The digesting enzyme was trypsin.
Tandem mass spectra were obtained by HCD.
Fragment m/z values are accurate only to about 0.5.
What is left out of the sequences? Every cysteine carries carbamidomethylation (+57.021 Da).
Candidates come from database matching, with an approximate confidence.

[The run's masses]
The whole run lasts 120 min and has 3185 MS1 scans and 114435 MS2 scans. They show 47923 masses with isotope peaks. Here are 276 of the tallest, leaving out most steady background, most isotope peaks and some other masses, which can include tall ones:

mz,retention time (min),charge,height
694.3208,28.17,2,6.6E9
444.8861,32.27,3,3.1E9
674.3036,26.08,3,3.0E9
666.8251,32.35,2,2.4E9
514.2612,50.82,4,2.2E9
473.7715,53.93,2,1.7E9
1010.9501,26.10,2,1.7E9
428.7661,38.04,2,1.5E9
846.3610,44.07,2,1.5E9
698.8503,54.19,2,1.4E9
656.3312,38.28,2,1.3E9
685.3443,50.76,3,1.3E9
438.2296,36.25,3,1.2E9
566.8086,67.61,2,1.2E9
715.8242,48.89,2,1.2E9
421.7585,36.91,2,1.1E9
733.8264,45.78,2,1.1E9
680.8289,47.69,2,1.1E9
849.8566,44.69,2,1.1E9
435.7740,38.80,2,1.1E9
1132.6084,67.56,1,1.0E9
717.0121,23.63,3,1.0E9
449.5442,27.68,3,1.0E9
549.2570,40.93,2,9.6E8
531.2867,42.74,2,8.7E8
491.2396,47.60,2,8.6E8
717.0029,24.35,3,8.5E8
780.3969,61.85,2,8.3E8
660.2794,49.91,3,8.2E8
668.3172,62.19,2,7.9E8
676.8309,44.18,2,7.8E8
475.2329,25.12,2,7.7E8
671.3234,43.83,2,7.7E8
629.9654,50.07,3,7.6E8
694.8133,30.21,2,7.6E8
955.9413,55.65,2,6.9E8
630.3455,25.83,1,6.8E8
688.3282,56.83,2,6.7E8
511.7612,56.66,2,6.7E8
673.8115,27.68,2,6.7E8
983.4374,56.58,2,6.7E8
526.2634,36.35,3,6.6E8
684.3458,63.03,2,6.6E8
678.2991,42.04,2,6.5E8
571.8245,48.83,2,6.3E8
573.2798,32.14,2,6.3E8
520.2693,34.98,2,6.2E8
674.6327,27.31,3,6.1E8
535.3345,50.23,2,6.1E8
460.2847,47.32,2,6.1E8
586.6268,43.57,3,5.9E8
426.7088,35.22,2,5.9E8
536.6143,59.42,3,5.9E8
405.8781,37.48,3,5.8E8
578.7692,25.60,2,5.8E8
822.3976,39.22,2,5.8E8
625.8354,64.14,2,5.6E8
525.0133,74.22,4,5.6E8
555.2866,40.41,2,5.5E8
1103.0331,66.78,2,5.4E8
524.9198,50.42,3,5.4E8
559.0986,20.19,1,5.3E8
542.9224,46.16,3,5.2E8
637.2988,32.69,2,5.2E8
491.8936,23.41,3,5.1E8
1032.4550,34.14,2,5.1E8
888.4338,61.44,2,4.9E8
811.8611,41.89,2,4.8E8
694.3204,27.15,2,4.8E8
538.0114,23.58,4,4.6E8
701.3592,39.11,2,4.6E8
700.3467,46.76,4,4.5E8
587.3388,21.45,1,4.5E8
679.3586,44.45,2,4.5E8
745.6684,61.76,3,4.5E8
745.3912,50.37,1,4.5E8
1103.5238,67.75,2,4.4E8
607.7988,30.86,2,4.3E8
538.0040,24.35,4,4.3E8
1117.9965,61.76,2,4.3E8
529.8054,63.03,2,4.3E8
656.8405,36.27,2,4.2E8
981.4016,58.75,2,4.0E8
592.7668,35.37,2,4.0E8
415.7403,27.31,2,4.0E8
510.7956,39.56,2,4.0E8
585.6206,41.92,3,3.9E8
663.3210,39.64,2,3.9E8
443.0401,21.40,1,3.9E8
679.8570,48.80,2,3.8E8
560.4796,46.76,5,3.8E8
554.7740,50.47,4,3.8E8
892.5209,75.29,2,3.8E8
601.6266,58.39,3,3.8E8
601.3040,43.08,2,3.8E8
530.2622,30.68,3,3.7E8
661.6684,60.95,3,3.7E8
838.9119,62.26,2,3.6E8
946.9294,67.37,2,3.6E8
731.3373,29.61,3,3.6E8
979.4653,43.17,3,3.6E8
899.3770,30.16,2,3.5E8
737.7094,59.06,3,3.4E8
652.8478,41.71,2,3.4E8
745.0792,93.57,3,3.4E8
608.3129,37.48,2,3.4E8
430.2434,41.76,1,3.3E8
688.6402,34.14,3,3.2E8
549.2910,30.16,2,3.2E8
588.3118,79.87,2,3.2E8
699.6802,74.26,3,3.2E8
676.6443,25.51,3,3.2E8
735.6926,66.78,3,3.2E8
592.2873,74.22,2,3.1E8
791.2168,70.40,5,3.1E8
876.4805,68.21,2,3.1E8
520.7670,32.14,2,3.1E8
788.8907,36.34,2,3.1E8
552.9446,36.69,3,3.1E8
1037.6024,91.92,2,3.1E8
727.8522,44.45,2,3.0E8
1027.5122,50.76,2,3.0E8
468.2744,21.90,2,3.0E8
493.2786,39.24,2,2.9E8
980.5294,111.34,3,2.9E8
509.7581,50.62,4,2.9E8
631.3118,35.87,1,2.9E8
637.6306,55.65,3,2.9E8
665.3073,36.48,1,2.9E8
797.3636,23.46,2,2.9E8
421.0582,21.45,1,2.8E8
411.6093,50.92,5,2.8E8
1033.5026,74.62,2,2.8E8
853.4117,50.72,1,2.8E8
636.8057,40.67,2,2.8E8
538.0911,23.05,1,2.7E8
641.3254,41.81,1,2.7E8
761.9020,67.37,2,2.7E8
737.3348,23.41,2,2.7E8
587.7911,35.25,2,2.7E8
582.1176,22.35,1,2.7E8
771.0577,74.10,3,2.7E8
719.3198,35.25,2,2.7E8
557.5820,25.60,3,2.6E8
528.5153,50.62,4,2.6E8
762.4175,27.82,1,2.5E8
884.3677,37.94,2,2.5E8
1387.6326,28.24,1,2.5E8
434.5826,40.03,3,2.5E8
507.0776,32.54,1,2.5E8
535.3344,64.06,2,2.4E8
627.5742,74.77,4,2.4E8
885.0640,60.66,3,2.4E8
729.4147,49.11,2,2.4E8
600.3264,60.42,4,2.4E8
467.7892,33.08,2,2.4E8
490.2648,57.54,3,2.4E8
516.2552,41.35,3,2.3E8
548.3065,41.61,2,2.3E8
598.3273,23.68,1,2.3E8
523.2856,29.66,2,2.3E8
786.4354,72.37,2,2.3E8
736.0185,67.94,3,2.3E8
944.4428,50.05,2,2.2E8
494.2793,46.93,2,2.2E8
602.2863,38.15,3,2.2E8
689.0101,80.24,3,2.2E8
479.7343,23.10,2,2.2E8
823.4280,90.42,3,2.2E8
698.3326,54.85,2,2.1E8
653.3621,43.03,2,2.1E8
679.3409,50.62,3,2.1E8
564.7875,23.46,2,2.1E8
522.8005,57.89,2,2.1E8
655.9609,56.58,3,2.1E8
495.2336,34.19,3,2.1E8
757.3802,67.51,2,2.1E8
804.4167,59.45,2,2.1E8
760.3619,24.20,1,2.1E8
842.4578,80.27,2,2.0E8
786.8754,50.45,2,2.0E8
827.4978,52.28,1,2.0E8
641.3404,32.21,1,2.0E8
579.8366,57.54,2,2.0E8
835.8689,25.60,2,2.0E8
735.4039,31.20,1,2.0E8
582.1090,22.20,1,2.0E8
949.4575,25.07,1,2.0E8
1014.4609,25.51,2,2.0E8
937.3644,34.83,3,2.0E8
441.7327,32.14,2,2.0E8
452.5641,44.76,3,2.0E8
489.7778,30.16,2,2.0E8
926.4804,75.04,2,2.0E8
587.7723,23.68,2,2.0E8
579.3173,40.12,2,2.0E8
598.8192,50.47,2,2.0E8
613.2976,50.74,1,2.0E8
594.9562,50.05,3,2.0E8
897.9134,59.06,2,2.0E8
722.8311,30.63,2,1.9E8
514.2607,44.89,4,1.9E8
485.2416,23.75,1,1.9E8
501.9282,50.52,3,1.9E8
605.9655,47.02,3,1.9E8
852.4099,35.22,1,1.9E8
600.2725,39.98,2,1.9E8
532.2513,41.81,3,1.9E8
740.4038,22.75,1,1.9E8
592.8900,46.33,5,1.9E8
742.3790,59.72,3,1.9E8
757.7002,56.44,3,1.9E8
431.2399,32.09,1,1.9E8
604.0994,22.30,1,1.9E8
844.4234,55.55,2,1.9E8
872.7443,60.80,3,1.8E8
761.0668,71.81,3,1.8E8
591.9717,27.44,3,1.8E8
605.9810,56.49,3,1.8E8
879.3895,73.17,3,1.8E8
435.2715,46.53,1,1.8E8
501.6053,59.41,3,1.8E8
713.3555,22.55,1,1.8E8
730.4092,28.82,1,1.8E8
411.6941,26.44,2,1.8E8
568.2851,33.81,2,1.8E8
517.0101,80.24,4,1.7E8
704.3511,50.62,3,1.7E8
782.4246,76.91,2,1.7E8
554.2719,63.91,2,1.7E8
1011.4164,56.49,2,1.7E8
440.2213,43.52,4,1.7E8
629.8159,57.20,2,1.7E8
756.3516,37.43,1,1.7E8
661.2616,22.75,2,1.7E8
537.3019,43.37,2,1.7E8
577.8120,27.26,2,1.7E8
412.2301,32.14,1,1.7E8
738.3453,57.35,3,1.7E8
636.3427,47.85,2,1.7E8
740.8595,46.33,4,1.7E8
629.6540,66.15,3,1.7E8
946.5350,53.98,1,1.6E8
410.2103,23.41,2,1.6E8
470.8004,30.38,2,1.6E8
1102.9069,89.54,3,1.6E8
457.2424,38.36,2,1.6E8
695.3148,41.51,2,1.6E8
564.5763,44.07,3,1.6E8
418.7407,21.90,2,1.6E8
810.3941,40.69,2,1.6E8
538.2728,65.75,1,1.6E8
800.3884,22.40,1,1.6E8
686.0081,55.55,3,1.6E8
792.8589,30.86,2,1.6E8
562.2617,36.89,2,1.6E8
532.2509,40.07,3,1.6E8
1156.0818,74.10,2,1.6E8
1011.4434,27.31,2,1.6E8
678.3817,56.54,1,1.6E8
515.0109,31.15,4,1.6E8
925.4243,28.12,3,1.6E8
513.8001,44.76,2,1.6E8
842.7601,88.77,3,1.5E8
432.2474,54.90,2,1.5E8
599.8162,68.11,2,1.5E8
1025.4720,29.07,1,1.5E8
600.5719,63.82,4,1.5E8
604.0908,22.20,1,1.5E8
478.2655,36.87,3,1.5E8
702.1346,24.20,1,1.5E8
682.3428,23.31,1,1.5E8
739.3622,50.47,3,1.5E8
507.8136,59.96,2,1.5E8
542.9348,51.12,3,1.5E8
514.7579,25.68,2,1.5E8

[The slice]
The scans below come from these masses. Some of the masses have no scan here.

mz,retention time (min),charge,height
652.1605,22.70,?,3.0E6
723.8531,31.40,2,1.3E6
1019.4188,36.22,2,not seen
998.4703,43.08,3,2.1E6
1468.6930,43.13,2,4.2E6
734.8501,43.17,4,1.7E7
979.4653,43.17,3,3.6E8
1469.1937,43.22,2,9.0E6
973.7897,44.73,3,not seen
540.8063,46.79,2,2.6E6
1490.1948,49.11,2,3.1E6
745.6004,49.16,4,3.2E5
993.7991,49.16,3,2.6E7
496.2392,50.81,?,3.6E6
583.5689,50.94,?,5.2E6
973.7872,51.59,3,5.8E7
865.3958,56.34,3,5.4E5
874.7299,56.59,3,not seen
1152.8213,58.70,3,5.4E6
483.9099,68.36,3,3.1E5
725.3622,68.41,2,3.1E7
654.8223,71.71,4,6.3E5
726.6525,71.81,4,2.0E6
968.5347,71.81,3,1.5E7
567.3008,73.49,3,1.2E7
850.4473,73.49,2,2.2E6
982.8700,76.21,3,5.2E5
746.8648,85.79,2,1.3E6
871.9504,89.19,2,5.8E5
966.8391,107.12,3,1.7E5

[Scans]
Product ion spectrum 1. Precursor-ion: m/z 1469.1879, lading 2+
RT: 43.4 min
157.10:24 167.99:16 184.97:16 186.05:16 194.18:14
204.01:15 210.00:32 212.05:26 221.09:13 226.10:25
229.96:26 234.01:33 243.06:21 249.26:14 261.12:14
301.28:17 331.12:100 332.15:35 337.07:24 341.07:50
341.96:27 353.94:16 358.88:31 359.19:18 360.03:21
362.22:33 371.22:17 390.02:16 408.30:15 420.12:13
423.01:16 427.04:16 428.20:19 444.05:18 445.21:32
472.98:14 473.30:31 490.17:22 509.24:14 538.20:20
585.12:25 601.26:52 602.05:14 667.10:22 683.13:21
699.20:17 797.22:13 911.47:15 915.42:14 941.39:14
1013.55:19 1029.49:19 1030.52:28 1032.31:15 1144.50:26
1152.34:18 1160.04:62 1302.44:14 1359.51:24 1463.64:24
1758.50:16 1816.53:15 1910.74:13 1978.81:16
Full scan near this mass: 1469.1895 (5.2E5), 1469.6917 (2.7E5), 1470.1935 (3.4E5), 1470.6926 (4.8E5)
Annotation: y2 +SK = 234.01, y3 +P = 331.12, y4 +L = 444.05, y8 = 915.42, y9 +N = 1029.49, y10 +D = 1144.50, y18 = 1978.81, y21 2+ +PQN[+0.9840] = 1160.04, b2 +QT = 229.96, b4 +FL = 490.17, b2-H2O = 212.05, b3-H2O = 359.19, b4-NH3 = 473.30, b5-H2O = 601.26, b6-NH3 = 699.20, b8-H2O = 941.39, b12-NH3 = 1302.44
Peptide candidates:
- QTFLEPQN[+0.9840]SVSSEETDDNKQNTLPSK - 45%
- QTFLEPQNSVSSEETDDN[+0.9840]KQNTLPSK - 15%
- QTFLEPQNSVSSEETDDNKQNTLPSK picked at isotope +1 - 10%
- QTFLEPQ[+0.9840]NSVSSEETDDNKQNTLPSK - 10%

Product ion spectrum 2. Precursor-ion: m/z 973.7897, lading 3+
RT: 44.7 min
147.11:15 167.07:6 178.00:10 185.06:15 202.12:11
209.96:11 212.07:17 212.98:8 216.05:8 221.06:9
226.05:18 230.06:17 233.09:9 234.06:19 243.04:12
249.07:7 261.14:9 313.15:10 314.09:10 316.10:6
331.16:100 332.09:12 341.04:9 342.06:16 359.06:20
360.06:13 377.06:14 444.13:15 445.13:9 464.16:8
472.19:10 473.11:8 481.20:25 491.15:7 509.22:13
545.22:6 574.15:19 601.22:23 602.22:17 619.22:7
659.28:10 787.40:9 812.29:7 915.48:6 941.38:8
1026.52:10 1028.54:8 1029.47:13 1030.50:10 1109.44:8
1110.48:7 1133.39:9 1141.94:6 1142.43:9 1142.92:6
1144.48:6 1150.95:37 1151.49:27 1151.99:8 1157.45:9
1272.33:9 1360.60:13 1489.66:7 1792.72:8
Annotation: y1 +K = 147.11, y2 +S = 234.06, y3 +P = 331.16, y4 +L = 444.13, y5 +T = 545.22, y6 +N = 659.28, y7 +Q = 787.40, y8 +K = 915.48, y9 +N = 1029.47, y10 +D = 1144.48, y12 +TD = 1360.60, y13 +E = 1489.66, y16 +SSE = 1792.72, b8 = 941.38, b9 +S = 1028.54, y2-H2O = 216.05, y3-H2O = 313.15, y3-NH3 = 314.09, b3-H2O = 342.06, b10-H2O = 1109.44, a2 = 185.06, y21-H2O 2+ or y21-NH3 2+ = 1150.95, y9 M+1 = 1030.50
Peptide candidates:
- [-17.0265]-QTFLEPQNSVSSEETDDNKQNTLPSK - 99%

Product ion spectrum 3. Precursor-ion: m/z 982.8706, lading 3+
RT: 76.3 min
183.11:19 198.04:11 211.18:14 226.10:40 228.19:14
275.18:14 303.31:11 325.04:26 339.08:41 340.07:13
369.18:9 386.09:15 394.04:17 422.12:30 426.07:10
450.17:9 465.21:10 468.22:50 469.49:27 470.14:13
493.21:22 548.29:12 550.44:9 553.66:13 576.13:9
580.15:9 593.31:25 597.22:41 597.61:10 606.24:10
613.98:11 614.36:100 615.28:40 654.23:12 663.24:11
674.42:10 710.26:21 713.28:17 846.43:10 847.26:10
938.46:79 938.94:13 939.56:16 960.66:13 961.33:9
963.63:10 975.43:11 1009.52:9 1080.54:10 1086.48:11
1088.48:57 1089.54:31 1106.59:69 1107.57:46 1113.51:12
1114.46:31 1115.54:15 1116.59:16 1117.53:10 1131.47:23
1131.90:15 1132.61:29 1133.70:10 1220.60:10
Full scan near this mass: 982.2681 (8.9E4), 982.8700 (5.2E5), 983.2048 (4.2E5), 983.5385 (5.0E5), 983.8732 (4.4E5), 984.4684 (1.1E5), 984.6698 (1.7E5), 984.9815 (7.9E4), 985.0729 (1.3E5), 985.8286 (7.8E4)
Annotation: none made
Peptide candidates: not identified

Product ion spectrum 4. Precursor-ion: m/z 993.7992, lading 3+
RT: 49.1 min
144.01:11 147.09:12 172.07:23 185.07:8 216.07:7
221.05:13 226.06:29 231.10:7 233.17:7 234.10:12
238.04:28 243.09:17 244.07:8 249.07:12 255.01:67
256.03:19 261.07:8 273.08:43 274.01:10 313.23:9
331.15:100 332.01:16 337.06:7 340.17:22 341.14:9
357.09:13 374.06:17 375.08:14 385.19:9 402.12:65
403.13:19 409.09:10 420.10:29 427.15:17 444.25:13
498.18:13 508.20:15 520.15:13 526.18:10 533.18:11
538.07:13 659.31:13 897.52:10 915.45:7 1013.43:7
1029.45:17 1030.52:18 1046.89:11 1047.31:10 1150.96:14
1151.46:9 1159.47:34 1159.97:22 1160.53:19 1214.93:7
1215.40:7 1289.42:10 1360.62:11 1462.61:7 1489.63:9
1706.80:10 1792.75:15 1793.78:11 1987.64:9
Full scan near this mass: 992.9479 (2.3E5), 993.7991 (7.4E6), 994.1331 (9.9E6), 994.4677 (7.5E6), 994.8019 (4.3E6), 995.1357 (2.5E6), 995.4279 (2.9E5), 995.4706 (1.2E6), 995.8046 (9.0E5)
Relative to scan 2, the neutral mass is about 60.03 Da heavier. Shared peaks include scan 2's y3, y4, y6, y8, y9, y12, y13 and y16.
Annotation: y1 +K = 147.09, y2 +S = 234.10, y3 +P = 331.15, y4 +L = 444.25, y6 +NT = 659.31, y8 +KQ = 915.45, y9 +N = 1029.45, y12 +TDD = 1360.62, y13 +E = 1489.63, y16 +SSE = 1792.75, y19 2+ +NSV = 1046.89, y21 2+ +PQ = 1159.47, b1 +[+43.0058]-Q = 172.07, b2 +T = 273.08, b3 +F = 420.10, b4 +L = 533.18, y2-H2O = 216.07, y3-H2O = 313.23, y4-NH3 = 427.15, y22-H2O 2+ = 1214.93, b2-H2O = 255.01, b3-H2O = 402.12, a1 = 144.01, a13 = 1462.61, y21-NH3 2+ or y21-H2O 2+ = 1150.96, y16 M+1 = 1793.78
Peptide candidates:
- [+43.0058]-QTFLEPQNSVSSEETDDNKQNTLPSK - 90%

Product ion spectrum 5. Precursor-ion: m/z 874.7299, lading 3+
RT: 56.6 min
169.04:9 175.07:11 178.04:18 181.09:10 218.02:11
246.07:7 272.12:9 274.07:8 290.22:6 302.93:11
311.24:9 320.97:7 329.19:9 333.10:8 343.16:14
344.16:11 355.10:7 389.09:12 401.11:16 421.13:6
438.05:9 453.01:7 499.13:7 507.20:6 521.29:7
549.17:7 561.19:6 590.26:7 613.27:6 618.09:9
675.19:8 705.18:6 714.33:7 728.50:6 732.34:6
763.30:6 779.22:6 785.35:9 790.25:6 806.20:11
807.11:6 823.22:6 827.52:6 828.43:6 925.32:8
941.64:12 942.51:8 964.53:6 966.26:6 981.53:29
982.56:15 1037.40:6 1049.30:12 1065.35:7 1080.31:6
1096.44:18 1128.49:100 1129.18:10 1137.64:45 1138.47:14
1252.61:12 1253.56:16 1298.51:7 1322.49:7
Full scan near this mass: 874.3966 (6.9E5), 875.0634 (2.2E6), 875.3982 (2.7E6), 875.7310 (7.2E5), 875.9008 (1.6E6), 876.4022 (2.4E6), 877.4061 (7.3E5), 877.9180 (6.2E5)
Annotation: y2 +VK = 246.07, y3 +P = 343.16, y7 = 785.35, y9 +PV = 981.53, y10 +D = 1096.44, b4 = 590.26, b5 +D = 705.18, b6 +T = 806.20, b7 +C = 966.26, y9-NH3 = 964.53, b6 M+1 = 807.11, y9 M+1 = 982.56
Peptide candidates:
- RCCLDTCGTECLDPVNITNPVK - 90%

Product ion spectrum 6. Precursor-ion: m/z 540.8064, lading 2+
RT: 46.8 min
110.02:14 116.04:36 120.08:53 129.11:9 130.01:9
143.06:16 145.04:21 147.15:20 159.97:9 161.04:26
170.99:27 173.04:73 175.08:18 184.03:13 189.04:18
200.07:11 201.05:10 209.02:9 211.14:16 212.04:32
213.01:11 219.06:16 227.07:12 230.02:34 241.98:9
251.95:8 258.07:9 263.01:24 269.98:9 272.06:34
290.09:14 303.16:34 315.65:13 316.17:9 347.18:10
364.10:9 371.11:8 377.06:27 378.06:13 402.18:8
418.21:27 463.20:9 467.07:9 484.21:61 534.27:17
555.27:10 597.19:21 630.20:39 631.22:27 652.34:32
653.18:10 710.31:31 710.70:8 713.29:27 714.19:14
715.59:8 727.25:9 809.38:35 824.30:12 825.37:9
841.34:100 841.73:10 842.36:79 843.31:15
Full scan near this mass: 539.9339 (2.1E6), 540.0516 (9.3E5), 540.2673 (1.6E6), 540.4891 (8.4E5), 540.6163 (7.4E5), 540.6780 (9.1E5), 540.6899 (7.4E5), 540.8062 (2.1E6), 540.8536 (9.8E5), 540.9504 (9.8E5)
Annotation: y1 +K = 147.15, y3 +AE = 347.18, y4 +H = 484.21, y5 +L = 597.19, y6 +L = 710.31, y7 +V = 809.38, b1 +[+43.0058]-E = 173.04, b2 +V = 272.06, b3 +V = 371.11, y2-H2O = 258.07, a1 = 145.04, immonium H = 110.02
Peptide candidates:
- [+43.0058]-EVVLLHAEK - 90%

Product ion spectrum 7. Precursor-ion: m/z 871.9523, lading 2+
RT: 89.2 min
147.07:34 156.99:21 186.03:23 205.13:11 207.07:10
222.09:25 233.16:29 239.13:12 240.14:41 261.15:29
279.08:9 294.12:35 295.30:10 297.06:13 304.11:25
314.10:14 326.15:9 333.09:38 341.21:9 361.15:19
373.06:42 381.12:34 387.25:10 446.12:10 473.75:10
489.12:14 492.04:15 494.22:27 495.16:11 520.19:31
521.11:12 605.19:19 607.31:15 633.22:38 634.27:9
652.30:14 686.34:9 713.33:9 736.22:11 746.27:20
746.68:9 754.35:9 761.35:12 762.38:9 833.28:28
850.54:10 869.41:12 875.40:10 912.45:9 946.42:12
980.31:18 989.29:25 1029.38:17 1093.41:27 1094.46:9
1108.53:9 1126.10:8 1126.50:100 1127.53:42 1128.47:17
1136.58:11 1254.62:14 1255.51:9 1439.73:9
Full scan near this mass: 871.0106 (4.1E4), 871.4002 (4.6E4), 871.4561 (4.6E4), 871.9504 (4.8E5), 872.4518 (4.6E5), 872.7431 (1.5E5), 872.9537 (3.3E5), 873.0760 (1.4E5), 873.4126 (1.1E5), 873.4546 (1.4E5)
Annotation: y1 +K = 147.07, y2 +F = 294.12, y3 +S = 381.12, y4 +L = 494.22, y5 +L = 607.31, y6 +F = 754.35, y7 +D = 869.41, y8 +C = 1029.38, y9 +P = 1126.50, y10 +K = 1254.62, y12 +GQ = 1439.73, b1 +[+43.0058]-L = 156.99, b2 +F = 304.11, b3 +G = 361.15, b4 +Q = 489.12, b8 = 989.29, b9 +F = 1136.58, y9-H2O = 1108.53, a3 = 333.09, a6 = 686.34, y4 M+1 = 495.16, y9 M+1 = 1127.53, y10 M+1 = 1255.51
Peptide candidates:
- [+43.0058]-LFGQKPCDFLLSFK - 90%

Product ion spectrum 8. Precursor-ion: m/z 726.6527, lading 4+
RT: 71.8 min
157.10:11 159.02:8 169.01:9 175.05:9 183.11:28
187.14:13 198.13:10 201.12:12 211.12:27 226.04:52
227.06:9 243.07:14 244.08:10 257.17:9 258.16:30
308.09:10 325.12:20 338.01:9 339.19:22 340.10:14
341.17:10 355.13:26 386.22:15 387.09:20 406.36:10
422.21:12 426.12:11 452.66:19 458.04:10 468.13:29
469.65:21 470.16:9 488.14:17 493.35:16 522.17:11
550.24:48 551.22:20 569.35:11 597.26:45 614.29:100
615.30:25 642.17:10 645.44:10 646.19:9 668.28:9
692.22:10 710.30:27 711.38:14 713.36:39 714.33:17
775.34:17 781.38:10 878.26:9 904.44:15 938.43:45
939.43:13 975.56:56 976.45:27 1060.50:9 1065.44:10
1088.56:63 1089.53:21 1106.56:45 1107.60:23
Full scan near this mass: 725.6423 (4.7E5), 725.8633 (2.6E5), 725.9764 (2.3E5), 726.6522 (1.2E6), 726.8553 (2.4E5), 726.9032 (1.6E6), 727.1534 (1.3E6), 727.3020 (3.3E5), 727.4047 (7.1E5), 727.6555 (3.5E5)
Annotation: y5 = 614.29, y6 +V = 713.36, y8 +PQ = 938.43, y10 +PA = 1106.56, b3 +KGG = 243.07, b6 +PPL = 550.24, b8 +PQ = 775.34, b9 +E = 904.44, b9 2+ = 452.66, b10 +A = 975.56, b11 +I = 1088.56, y3-NH3 = 387.09, y5-NH3 = 597.26, b2-NH3 = 169.01, b3-NH3 = 226.04, b6 M+1 = 551.22, y5 M+1 = 615.30, y6 M+1 = 714.33, y8 M+1 = 939.43, b10 M+1 = 976.45, y10 M+1 = 1107.60
Peptide candidates:
- KGGPPLPQEAIPLQEELPAPQVPIEQK - 90%

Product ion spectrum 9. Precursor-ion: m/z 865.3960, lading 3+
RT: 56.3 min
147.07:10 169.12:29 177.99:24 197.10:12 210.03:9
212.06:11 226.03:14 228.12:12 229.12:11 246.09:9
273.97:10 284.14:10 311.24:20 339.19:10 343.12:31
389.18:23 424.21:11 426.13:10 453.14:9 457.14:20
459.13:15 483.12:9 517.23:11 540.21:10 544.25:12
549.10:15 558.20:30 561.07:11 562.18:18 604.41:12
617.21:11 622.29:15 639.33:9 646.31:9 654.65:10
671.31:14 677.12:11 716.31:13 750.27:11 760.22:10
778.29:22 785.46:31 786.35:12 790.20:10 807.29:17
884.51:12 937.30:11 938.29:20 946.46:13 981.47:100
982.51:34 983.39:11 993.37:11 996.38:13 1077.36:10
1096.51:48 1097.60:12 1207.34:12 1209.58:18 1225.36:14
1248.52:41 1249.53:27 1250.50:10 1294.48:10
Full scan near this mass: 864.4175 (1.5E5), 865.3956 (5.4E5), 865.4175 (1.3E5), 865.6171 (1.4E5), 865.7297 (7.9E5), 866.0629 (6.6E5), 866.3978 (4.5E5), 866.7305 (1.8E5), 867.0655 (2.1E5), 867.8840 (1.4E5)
Annotation: y1 +K = 147.07, y2 +V = 246.09, y3 +P = 343.12, y4 +N = 457.14, y5 +T = 558.20, y6 +I = 671.31, y7 +N = 785.46, y8 +V = 884.51, y9 +P = 981.47, y10 +D = 1096.51, y11 +L = 1209.58, b4 = 562.18, b5 +D = 677.12, b5 2+ = 339.19, b6 +T = 778.29, b7 +C = 938.29, b10 +GTE = 1225.36, b13 2+ +CLD = 807.29, y2-H2O = 228.12, y5-H2O = 540.21, b6-H2O = 760.22, b10-H2O = 1207.34, y7 M+1 = 786.35, y9 M+1 = 982.51, y10 M+1 = 1097.60
Peptide candidates:
- KCCLDTCGTECLDPVNITNPVK - 99%

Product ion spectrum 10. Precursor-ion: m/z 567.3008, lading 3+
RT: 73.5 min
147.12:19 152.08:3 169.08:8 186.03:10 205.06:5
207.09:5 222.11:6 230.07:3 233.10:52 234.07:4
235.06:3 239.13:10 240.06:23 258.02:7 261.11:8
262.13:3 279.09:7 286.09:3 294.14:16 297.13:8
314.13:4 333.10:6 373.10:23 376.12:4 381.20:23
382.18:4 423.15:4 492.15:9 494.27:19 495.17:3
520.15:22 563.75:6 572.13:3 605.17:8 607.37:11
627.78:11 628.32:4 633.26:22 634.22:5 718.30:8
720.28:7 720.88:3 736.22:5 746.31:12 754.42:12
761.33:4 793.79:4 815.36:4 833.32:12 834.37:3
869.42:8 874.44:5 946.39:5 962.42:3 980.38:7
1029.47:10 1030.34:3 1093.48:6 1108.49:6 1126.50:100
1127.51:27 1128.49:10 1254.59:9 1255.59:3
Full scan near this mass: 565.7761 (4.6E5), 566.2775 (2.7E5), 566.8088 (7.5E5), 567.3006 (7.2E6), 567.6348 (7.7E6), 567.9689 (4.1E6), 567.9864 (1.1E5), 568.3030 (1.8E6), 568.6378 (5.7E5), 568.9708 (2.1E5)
Compared with scan 7, this peptide measures about 43.01 Da lighter. The peaks in common include scan 7's y3, y4, y5, y6, y7, y8, y9 and y10. Moved by the same mass: scan 7's b2 to 261.11, b8 to 946.39, b9 to 1093.48.
Annotation: y1 +K = 147.12, y2 +F = 294.14, y3 +S = 381.20, y4 +L = 494.27, y5 +L = 607.37, y6 +F = 754.42, y7 +D = 869.42, y8 +C = 1029.47, y9 +P = 1126.50, y9 2+ = 563.75, y10 +K = 1254.59, y10 2+ = 627.78, y12 2+ +GQ = 720.28, y13 2+ +F = 793.79, b2 +LF = 261.11, b8 = 946.39, b9 +F = 1093.48, y9-H2O = 1108.49, a2 = 233.10, y3 M+1 = 382.18, y4 M+1 = 495.17, y8 M+1 = 1030.34, y9 M+1 = 1127.51, y10 M+1 = 1255.59
Peptide candidates:
- LFGQKPCDFLLSFK - 99%

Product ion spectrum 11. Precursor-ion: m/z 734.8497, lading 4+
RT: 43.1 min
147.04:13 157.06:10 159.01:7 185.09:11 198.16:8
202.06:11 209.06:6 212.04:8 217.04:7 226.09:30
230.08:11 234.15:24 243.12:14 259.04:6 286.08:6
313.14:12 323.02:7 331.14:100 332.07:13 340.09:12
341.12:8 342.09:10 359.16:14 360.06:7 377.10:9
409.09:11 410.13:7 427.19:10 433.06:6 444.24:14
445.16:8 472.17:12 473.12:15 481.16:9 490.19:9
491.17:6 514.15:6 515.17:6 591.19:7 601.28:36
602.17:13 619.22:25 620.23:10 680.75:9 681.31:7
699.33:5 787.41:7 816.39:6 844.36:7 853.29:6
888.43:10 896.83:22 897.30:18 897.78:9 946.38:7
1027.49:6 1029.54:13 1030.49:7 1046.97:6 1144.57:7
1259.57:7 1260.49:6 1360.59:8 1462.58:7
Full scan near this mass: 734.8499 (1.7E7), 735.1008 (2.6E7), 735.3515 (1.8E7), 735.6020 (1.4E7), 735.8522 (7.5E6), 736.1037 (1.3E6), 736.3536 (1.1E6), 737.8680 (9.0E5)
Against scan 2, the neutral mass is about 17.02 Da heavier. Recurring here: that scan's y1, y2, y3, y4, y7, y9 and y12.
Annotation: y1 +K = 147.04, y2 +S = 234.15, y3 +P = 331.14, y4 +L = 444.24, y7 +QNT = 787.41, y9 +NK = 1029.54, y11 +DD = 1259.57, y12 +T = 1360.59, y12 2+ = 680.75, y15 2+ +SEE = 853.29, y17 2+ +VS = 946.38, y19 2+ +NS = 1046.97, b2 +QT = 230.08, b3 +F = 377.10, b4 +L = 490.19, b5 +E = 619.22, b7 +PQ = 844.36, y2-NH3 = 217.04, y3-H2O = 313.14, y4-NH3 = 427.19, b2-H2O = 212.04, b3-H2O = 359.16, b4-H2O = 472.17, b4-NH3 = 473.12, b5-H2O = 601.28, b6-NH3 = 699.33, b9-H2O = 1027.49, a2 = 202.06, y16 2+ or b16 2+ = 896.83, b5-H2O M+1 = 602.17, b5 M+1 = 620.23, y9 M+1 = 1030.49, y11 M+1 = 1260.49
Peptide candidates:
- QTFLEPQNSVSSEETDDNKQNTLPSK - 99%

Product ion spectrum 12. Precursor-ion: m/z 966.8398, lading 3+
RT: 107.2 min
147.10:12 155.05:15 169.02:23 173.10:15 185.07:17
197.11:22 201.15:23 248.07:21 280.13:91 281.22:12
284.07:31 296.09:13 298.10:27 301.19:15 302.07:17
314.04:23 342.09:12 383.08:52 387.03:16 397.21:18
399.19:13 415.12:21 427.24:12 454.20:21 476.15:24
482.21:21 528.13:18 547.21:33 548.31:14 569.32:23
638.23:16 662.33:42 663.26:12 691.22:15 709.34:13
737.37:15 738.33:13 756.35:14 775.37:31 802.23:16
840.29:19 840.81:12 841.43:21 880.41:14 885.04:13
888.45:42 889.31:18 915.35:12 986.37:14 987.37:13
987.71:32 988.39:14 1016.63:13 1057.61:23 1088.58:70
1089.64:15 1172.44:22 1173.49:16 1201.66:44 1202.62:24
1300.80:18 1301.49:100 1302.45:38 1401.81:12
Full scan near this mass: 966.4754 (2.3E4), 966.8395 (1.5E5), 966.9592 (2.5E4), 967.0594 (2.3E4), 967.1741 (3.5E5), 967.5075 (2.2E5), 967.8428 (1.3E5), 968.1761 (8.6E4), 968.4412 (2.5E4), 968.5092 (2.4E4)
Annotation: y1 +K = 147.10, y2 +T = 248.07, y4 +DL = 476.15, y5 +A = 547.21, y6 +D = 662.33, y7 +L = 775.37, y8 +I = 888.45, y9 +V = 987.71, y10 +T = 1088.58, y11 +L = 1201.66, y12 +V = 1300.80, y13 +T = 1401.81, b2 +PG = 155.05, b3 +E = 284.07, b4 +V = 383.08, b5 +V = 482.21, b6 +S = 569.32, b9 +SVC = 915.35, b10 +A = 986.37, b12 +AD = 1172.44, b13 +E = 1301.49, b7-H2O = 638.23, b8-H2O = 737.37, a5 = 454.20, y5 M+1 = 548.31, y6 M+1 = 663.26, y8 M+1 = 889.31, y10 M+1 = 1089.64, b12 M+1 = 1173.49, y11 M+1 = 1202.62, b13 M+1 = 1302.45
Peptide candidates:
- PGEVVSSVCAADEPVTVLTVILDADLTK - 99%

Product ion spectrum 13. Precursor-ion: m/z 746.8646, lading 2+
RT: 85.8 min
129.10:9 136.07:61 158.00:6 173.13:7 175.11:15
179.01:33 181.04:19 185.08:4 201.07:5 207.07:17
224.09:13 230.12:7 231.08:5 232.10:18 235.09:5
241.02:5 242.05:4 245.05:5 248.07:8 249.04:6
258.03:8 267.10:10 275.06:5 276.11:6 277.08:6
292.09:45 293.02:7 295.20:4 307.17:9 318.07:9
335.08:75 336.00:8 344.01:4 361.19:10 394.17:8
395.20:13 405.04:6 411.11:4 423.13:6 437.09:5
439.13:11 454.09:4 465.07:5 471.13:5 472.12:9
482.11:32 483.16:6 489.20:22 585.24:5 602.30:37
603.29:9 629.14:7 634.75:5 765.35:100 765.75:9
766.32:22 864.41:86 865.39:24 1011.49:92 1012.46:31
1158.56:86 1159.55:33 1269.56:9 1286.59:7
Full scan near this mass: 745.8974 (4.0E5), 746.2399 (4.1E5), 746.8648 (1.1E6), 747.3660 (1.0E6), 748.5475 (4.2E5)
Annotation: y1 +R = 175.11, y2 +G = 232.10, y3 +E = 361.19, y4 +Q = 489.20, y5 +L = 602.30, y6 +Y = 765.35, y7 +V = 864.41, y8 +F = 1011.49, y9 +F = 1158.56, y10 +Q = 1286.59, b1 +[+43.0058]-Y = 207.07, b2 +Q = 335.08, b3 +F = 482.11, b4 +F = 629.14, y1-NH3 = 158.00, y4-H2O = 471.13, y4-NH3 = 472.12, y5-NH3 = 585.24, y10-NH3 = 1269.56, y10-H2O 2+ = 634.75, b2-NH3 = 318.07, b3-NH3 = 465.07, a1 = 179.01, a2 = 307.17, a3 = 454.09, immonium Y = 136.07, b3 M+1 = 483.16, y5 M+1 = 603.29, y7 M+1 = 865.39, y8 M+1 = 1012.46, y9 M+1 = 1159.55
Peptide candidates:
- [+43.0058]-YQFFVYLQEGR - 90%

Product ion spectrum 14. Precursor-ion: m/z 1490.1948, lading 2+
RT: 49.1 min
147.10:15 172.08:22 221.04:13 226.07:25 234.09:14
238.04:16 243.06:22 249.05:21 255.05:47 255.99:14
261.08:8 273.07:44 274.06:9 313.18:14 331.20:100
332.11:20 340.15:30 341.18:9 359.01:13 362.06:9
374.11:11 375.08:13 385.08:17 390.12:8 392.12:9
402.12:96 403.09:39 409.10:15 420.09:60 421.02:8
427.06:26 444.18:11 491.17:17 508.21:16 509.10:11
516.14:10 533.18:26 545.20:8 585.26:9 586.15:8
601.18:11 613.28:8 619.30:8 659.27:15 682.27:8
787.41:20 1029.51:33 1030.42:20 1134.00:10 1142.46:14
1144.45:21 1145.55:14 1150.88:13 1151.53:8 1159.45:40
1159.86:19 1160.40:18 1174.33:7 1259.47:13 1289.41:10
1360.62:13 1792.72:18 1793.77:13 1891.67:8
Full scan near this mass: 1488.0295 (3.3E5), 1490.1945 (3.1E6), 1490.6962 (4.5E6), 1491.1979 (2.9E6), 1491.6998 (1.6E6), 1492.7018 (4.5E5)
Same neutral mass as scan 4, in a different charge state and at about the same time. Shared peaks include scan 4's y2, y3, y4, y6, y9, y12, y16 and y21 2+.
Annotation: y1 +K = 147.10, y2 +S = 234.09, y3 +P = 331.20, y4 +L = 444.18, y5 +T = 545.20, y6 +N = 659.27, y7 +Q = 787.41, y9 +NK = 1029.51, y10 +D = 1144.45, y11 +D = 1259.47, y12 +T = 1360.62, y16 = 1792.72, y17 +V = 1891.67, y21 2+ = 1159.45, b1 +[+43.0058]-Q = 172.08, b2 +T = 273.07, b3 +F = 420.09, b4 +L = 533.18, y3-H2O = 313.18, b2-H2O = 255.05, b3-H2O = 402.12, b4-NH3 = 516.14, a3 = 392.12, b3 M+1 = 421.02, y9 M+1 = 1030.42, y10 M+1 = 1145.55, y16 M+1 = 1793.77
Peptide candidates:
- [+43.0058]-QTFLEPQNSVSSEETDDNKQNTLPSK - 90%

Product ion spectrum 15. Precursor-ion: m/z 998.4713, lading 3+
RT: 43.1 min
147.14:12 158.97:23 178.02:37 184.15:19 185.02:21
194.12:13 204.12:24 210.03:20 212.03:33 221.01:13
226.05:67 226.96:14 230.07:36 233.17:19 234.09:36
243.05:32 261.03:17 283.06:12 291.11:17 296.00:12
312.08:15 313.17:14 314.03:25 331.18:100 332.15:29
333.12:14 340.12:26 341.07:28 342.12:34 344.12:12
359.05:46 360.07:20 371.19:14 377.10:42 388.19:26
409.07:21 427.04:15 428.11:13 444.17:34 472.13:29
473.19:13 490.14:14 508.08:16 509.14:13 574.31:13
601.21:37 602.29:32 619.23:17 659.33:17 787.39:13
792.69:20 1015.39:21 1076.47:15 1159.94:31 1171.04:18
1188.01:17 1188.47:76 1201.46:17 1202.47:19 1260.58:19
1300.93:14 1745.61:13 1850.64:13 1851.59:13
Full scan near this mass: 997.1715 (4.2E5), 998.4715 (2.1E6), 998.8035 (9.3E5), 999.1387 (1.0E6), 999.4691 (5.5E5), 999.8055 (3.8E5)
Annotation: none made
Peptide candidates: unidentified

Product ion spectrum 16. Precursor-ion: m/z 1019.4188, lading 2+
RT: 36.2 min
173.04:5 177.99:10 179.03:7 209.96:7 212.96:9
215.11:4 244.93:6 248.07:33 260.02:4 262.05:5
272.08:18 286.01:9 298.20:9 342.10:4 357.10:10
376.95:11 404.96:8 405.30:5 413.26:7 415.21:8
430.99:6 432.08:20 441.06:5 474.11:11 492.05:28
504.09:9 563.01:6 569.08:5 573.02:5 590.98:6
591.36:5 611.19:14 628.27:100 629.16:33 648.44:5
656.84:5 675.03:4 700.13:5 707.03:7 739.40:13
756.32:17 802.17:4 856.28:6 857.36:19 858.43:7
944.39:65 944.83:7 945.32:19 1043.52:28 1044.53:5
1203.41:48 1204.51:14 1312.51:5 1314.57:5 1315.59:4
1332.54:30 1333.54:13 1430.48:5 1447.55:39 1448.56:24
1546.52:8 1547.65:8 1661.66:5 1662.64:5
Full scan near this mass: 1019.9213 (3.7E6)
Annotation: y2 +PR = 272.08, y3 +C = 432.08, y5 +PV = 628.27, y6 +Q = 756.32, y7 +T = 857.36, y8 +S = 944.39, y9 +V = 1043.52, y10 +C = 1203.41, y11 +E = 1332.54, y12 +D = 1447.55, y13 +V = 1546.52, y14 +D = 1661.66, b2 +SC = 248.07, b3 +E = 376.95, b4 +D = 492.05, y3-NH3 = 415.21, y5-NH3 = 611.19, y11-H2O = 1314.57, y12-NH3 = 1430.48, b4-H2O = 474.11, b5-H2O = 573.02, a5 = 563.01, y5 M+1 = 629.16, y7 M+1 = 858.43, y9 M+1 = 1044.53, y10 M+1 = 1204.51, y11 M+1 = 1333.54, y12 M+1 = 1448.56, y13 M+1 = 1547.65, y14 M+1 = 1662.64
Peptide candidates:
- SCEDVDECVSTQPVCPR - 99%

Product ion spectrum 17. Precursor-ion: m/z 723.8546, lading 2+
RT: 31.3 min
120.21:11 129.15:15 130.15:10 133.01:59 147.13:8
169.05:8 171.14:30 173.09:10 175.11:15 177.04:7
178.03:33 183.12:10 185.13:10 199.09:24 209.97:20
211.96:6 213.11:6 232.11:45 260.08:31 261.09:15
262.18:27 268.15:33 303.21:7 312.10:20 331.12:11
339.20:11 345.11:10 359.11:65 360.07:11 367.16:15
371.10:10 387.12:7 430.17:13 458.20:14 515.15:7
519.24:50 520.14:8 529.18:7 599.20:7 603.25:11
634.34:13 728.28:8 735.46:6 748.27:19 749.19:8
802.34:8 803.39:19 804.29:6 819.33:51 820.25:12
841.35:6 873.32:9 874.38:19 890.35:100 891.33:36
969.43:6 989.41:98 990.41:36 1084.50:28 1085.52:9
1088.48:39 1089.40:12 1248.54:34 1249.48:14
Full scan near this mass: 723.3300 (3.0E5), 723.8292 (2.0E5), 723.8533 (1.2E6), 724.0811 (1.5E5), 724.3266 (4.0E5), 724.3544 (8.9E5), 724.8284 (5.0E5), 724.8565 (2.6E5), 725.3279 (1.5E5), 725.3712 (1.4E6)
Annotation: y1 +R = 175.11, y2 +S = 262.18, y5 +AGE = 519.24, y6 +D = 634.34, y7 +N = 748.27, y8 +A = 819.33, y9 +A = 890.35, y10 +V = 989.41, y11 +V = 1088.48, y12 +C = 1248.54, b2 +VV = 199.09, b3 +C = 359.11, b4 +V = 458.20, y8-NH3 = 802.34, y9-NH3 = 873.32, a2 = 171.14, a3 = 331.12, a5 = 529.18, a4 or y4-H2O = 430.17, b3 M+1 = 360.07, y5 M+1 = 520.14, y7 M+1 = 749.19, y8 M+1 = 820.25, y9 M+1 = 891.33, y10 M+1 = 990.41, y11 M+1 = 1089.40, y12 M+1 = 1249.48
Peptide candidates:
- VVCVVAANDAGESR - 99%

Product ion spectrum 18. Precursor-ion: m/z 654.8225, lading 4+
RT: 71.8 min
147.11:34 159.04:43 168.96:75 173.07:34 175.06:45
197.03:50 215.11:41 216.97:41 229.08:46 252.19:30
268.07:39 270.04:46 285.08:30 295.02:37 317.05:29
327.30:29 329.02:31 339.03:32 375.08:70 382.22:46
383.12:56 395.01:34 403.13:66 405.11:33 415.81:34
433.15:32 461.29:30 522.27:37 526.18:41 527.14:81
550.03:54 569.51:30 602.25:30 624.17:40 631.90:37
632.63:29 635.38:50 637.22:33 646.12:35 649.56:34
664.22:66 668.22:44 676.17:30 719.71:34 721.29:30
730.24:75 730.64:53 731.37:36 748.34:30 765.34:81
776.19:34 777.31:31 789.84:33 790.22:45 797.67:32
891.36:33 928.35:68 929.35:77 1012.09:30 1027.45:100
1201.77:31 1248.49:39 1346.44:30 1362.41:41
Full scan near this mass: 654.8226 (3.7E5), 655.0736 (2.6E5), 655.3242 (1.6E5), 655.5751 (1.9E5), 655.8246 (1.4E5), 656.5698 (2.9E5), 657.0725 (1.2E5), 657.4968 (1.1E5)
Annotation: y1 +R = 175.06, y4 +THN = 527.14, y5 +H = 664.22, y6 +T = 765.34, y7 +Y = 928.35, y8 +V = 1027.45, y11 +DGY = 1362.41, y12 2+ +P = 730.24, b3 +[+43.0058]-MDI = 403.13, y12-H2O 2+ = 721.29, a3 = 375.08, a6 or y6-NH3 = 748.34
Peptide candidates:
- [+43.0058]-MDIFLLPVANPDGYVYTHTHNR - 85%

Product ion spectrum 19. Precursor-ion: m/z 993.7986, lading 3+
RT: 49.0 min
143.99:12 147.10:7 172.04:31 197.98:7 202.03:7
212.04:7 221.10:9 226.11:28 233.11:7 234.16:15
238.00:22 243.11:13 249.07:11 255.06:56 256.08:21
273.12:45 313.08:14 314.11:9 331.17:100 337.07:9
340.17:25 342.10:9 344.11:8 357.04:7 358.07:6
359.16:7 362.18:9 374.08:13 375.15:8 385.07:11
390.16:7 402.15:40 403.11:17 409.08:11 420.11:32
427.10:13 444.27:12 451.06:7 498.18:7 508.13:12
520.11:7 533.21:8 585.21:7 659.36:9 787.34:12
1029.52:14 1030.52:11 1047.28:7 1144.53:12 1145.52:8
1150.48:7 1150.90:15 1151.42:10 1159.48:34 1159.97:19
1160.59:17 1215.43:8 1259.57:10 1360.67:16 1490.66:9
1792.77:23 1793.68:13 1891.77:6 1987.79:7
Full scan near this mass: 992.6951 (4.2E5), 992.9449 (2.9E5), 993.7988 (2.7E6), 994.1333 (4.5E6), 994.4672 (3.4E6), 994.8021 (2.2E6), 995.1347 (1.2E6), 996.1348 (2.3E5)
The same neutral mass as scan 14, in a different charge state and at about the same time. Shared peaks include scan 14's y7, y9, y10, y11, y12, y16, y17 and y21 2+.
Annotation: y1 +K = 147.10, y2 +S = 234.16, y3 +P = 331.17, y4 +L = 444.27, y6 +NT = 659.36, y7 +Q = 787.34, y9 +NK = 1029.52, y10 +D = 1144.53, y11 +D = 1259.57, y12 +T = 1360.67, y16 = 1792.77, y17 +V = 1891.77, y19 2+ +NS = 1047.28, y21 2+ +PQ = 1159.48, b1 +[+43.0058]-Q = 172.04, b2 +T = 273.12, b3 +F = 420.11, b4 +L = 533.21, b13 = 1490.66, y3-H2O = 313.08, y21-H2O 2+ = 1150.48, b2-H2O = 255.06, b3-H2O = 402.15, a1 = 143.99, y10 M+1 = 1145.52, y16 M+1 = 1793.68
Peptide candidates:
- [+43.0058]-QTFLEPQNSVSSEETDDNKQNTLPSK - 90%

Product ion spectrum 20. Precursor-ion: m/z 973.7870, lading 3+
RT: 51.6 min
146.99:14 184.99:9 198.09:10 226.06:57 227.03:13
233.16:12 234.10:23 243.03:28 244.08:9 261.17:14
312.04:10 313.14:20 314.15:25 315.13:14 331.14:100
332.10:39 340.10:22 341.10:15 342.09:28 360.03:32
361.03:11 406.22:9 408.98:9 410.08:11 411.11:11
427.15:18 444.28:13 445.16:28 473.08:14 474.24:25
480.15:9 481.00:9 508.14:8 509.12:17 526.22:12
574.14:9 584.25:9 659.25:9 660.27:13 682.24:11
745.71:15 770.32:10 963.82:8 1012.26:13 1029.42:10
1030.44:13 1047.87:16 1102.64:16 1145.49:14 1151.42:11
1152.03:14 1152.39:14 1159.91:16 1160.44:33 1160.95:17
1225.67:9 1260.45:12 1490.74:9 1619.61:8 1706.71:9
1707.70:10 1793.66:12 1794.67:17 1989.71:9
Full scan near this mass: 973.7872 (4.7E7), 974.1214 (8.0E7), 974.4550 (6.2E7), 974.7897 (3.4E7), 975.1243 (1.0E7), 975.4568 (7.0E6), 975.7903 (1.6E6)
Annotation: none made
Peptide candidates: unassigned

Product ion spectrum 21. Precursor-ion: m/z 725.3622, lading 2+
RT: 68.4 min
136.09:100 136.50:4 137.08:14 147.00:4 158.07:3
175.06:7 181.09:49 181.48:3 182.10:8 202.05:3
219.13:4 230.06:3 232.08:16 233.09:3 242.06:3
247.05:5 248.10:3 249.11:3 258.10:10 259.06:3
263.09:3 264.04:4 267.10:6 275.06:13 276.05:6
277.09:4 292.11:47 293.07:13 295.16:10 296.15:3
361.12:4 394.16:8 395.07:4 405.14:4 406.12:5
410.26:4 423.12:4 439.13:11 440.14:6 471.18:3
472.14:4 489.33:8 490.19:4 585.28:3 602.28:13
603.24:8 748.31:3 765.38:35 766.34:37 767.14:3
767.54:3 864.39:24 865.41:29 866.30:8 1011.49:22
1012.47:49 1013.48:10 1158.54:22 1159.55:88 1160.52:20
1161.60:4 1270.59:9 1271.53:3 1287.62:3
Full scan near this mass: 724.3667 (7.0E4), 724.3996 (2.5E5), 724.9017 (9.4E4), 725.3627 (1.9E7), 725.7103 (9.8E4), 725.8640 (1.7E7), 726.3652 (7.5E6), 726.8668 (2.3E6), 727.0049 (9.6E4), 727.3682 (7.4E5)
Compared with scan 13, the neutral mass is about 43.00 Da lighter. Recurring here: that scan's y2, y3, y4, y5, y6, y7, y8 and y9. Moved by the same mass: scan 13's b2 to 292.11, b3 to 439.13.
Annotation: y1 +R = 175.06, y2 +G = 232.08, y3 +E = 361.12, y4 +Q = 489.33, y5 +L = 602.28, y6 +Y = 765.38, y7 +V = 864.39, y8 +F = 1011.49, y9 +F = 1158.54, b2 +YQ = 292.11, b3 +F = 439.13, y1-NH3 = 158.07, y4-H2O = 471.18, y4-NH3 = 472.14, y5-NH3 = 585.28, y6-NH3 = 748.31, b2-NH3 = 275.06, a2 = 264.04
Peptide candidates:
- YQFFVYLQEGR - 99%

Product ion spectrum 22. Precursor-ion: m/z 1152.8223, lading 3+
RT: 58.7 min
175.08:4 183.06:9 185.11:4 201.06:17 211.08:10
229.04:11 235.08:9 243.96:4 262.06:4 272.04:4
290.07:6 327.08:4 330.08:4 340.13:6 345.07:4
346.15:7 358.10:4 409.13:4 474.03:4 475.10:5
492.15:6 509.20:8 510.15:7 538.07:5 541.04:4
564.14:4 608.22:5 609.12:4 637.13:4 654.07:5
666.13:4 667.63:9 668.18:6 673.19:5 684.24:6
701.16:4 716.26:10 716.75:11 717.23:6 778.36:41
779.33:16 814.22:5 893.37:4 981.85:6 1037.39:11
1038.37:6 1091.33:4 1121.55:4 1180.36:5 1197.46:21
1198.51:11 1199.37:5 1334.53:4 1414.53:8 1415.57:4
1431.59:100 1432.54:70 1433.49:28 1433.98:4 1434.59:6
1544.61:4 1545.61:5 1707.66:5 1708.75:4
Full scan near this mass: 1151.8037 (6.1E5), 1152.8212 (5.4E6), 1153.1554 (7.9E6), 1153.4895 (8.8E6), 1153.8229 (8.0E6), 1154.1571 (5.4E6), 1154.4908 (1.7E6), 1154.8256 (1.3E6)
Annotation: y1 +R = 175.08, y3 +GN = 346.15, y4 +Y = 509.20, y5 +V = 608.22, y7 +GI = 778.36, y8 +D = 893.37, y10 +GS = 1037.39, y11 +C = 1197.46, y12 +H = 1334.53, y12 2+ = 667.63, y13 +P = 1431.59, y13 2+ = 716.75, y14 +I = 1544.61, y15 +Y = 1707.66, b2 +EV = 229.04, b3 +E = 358.10, y2-NH3 = 272.04, y4-NH3 = 492.15, y11-NH3 = 1180.36, y13-NH3 = 1414.53, b2-H2O = 211.08, b3-H2O = 340.13, b18-H2O 2+ = 1121.55, a2 = 201.06, a3 = 330.08, y7 M+1 = 779.33, y10 M+1 = 1038.37, y11 M+1 = 1198.51, y13-NH3 M+1 = 1415.57, y13 M+1 = 1432.54, y15 M+1 = 1708.75
Peptide candidates:
- EVECTTYSEICTM[+15.9949]EYIPHCGSDGIVYGNR - 99%

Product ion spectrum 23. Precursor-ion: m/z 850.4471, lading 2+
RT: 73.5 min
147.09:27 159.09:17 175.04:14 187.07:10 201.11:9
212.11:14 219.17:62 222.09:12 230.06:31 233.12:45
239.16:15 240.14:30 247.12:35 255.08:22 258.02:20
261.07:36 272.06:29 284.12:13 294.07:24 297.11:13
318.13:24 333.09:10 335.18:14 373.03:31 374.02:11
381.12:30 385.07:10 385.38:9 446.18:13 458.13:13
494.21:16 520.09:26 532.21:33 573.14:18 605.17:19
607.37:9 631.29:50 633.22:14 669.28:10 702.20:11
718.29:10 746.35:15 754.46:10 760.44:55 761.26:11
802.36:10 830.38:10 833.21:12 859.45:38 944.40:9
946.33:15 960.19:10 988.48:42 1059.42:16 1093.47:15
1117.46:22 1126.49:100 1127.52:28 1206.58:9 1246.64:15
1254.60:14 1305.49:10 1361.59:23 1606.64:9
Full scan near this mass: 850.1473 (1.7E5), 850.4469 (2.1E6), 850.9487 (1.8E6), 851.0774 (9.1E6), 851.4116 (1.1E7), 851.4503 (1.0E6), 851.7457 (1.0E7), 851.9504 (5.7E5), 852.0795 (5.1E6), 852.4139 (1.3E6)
Same neutral mass as scan 10, at another charge and at about the same time. Shared peaks include scan 10's y1, y2, y3, y4, y5, y6, y9 and y10.
Annotation: y1 +K = 147.09, y2 +F = 294.07, y3 +S = 381.12, y4 +L = 494.21, y5 +L = 607.37, y6 +F = 754.46, y9 +PCD = 1126.49, y10 +K = 1254.60, b2 +LF = 261.07, b3 +G = 318.13, b4 +Q = 446.18, b8 = 946.33, b9 +F = 1093.47, b10 +L = 1206.58, a2 = 233.12, y9 M+1 = 1127.52
Peptide candidates:
- LFGQKPCDFLLSFK - 99%

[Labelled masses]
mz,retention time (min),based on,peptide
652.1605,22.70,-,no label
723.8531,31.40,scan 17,VVCVVAANDAGESR
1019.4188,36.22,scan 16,SCEDVDECVSTQPVCPR
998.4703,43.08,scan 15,no label
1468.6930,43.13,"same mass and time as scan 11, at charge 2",QTFLEPQNSVSSEETDDNKQNTLPSK
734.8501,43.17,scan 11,QTFLEPQNSVSSEETDDNKQNTLPSK
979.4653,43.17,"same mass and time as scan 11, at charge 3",QTFLEPQNSVSSEETDDNKQNTLPSK
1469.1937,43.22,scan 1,QTFLEPQN[+0.9840]SVSSEETDDNKQNTLPSK (modification uncertain)
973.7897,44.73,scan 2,[-17.0265]-QTFLEPQNSVSSEETDDNKQNTLPSK
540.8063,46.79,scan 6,[+43.0058]-EVVLLHAEK
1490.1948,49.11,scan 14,[+43.0058]-QTFLEPQNSVSSEETDDNKQNTLPSK
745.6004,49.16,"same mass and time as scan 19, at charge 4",[+43.0058]-QTFLEPQNSVSSEETDDNKQNTLPSK
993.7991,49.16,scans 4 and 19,[+43.0058]-QTFLEPQNSVSSEETDDNKQNTLPSK
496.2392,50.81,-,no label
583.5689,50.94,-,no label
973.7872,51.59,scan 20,no label
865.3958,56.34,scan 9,KCCLDTCGTECLDPVNITNPVK
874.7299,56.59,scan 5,RCCLDTCGTECLDPVNITNPVK
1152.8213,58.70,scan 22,EVECTTYSEICTM[+15.9949]EYIPHCGSDGIVYGNR
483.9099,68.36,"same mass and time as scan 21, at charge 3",YQFFVYLQEGR
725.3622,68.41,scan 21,YQFFVYLQEGR
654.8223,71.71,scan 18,[+43.0058]-MDIFLLPVANPDGYVYTHTHNR
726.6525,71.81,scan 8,KGGPPLPQEAIPLQEELPAPQVPIEQK
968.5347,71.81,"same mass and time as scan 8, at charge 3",KGGPPLPQEAIPLQEELPAPQVPIEQK
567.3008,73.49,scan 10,LFGQKPCDFLLSFK
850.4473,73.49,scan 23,LFGQKPCDFLLSFK
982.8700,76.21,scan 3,no label
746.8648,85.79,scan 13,[+43.0058]-YQFFVYLQEGR
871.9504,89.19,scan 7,[+43.0058]-LFGQKPCDFLLSFK
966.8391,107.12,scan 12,PGEVVSSVCAADEPVTVLTVILDADLTK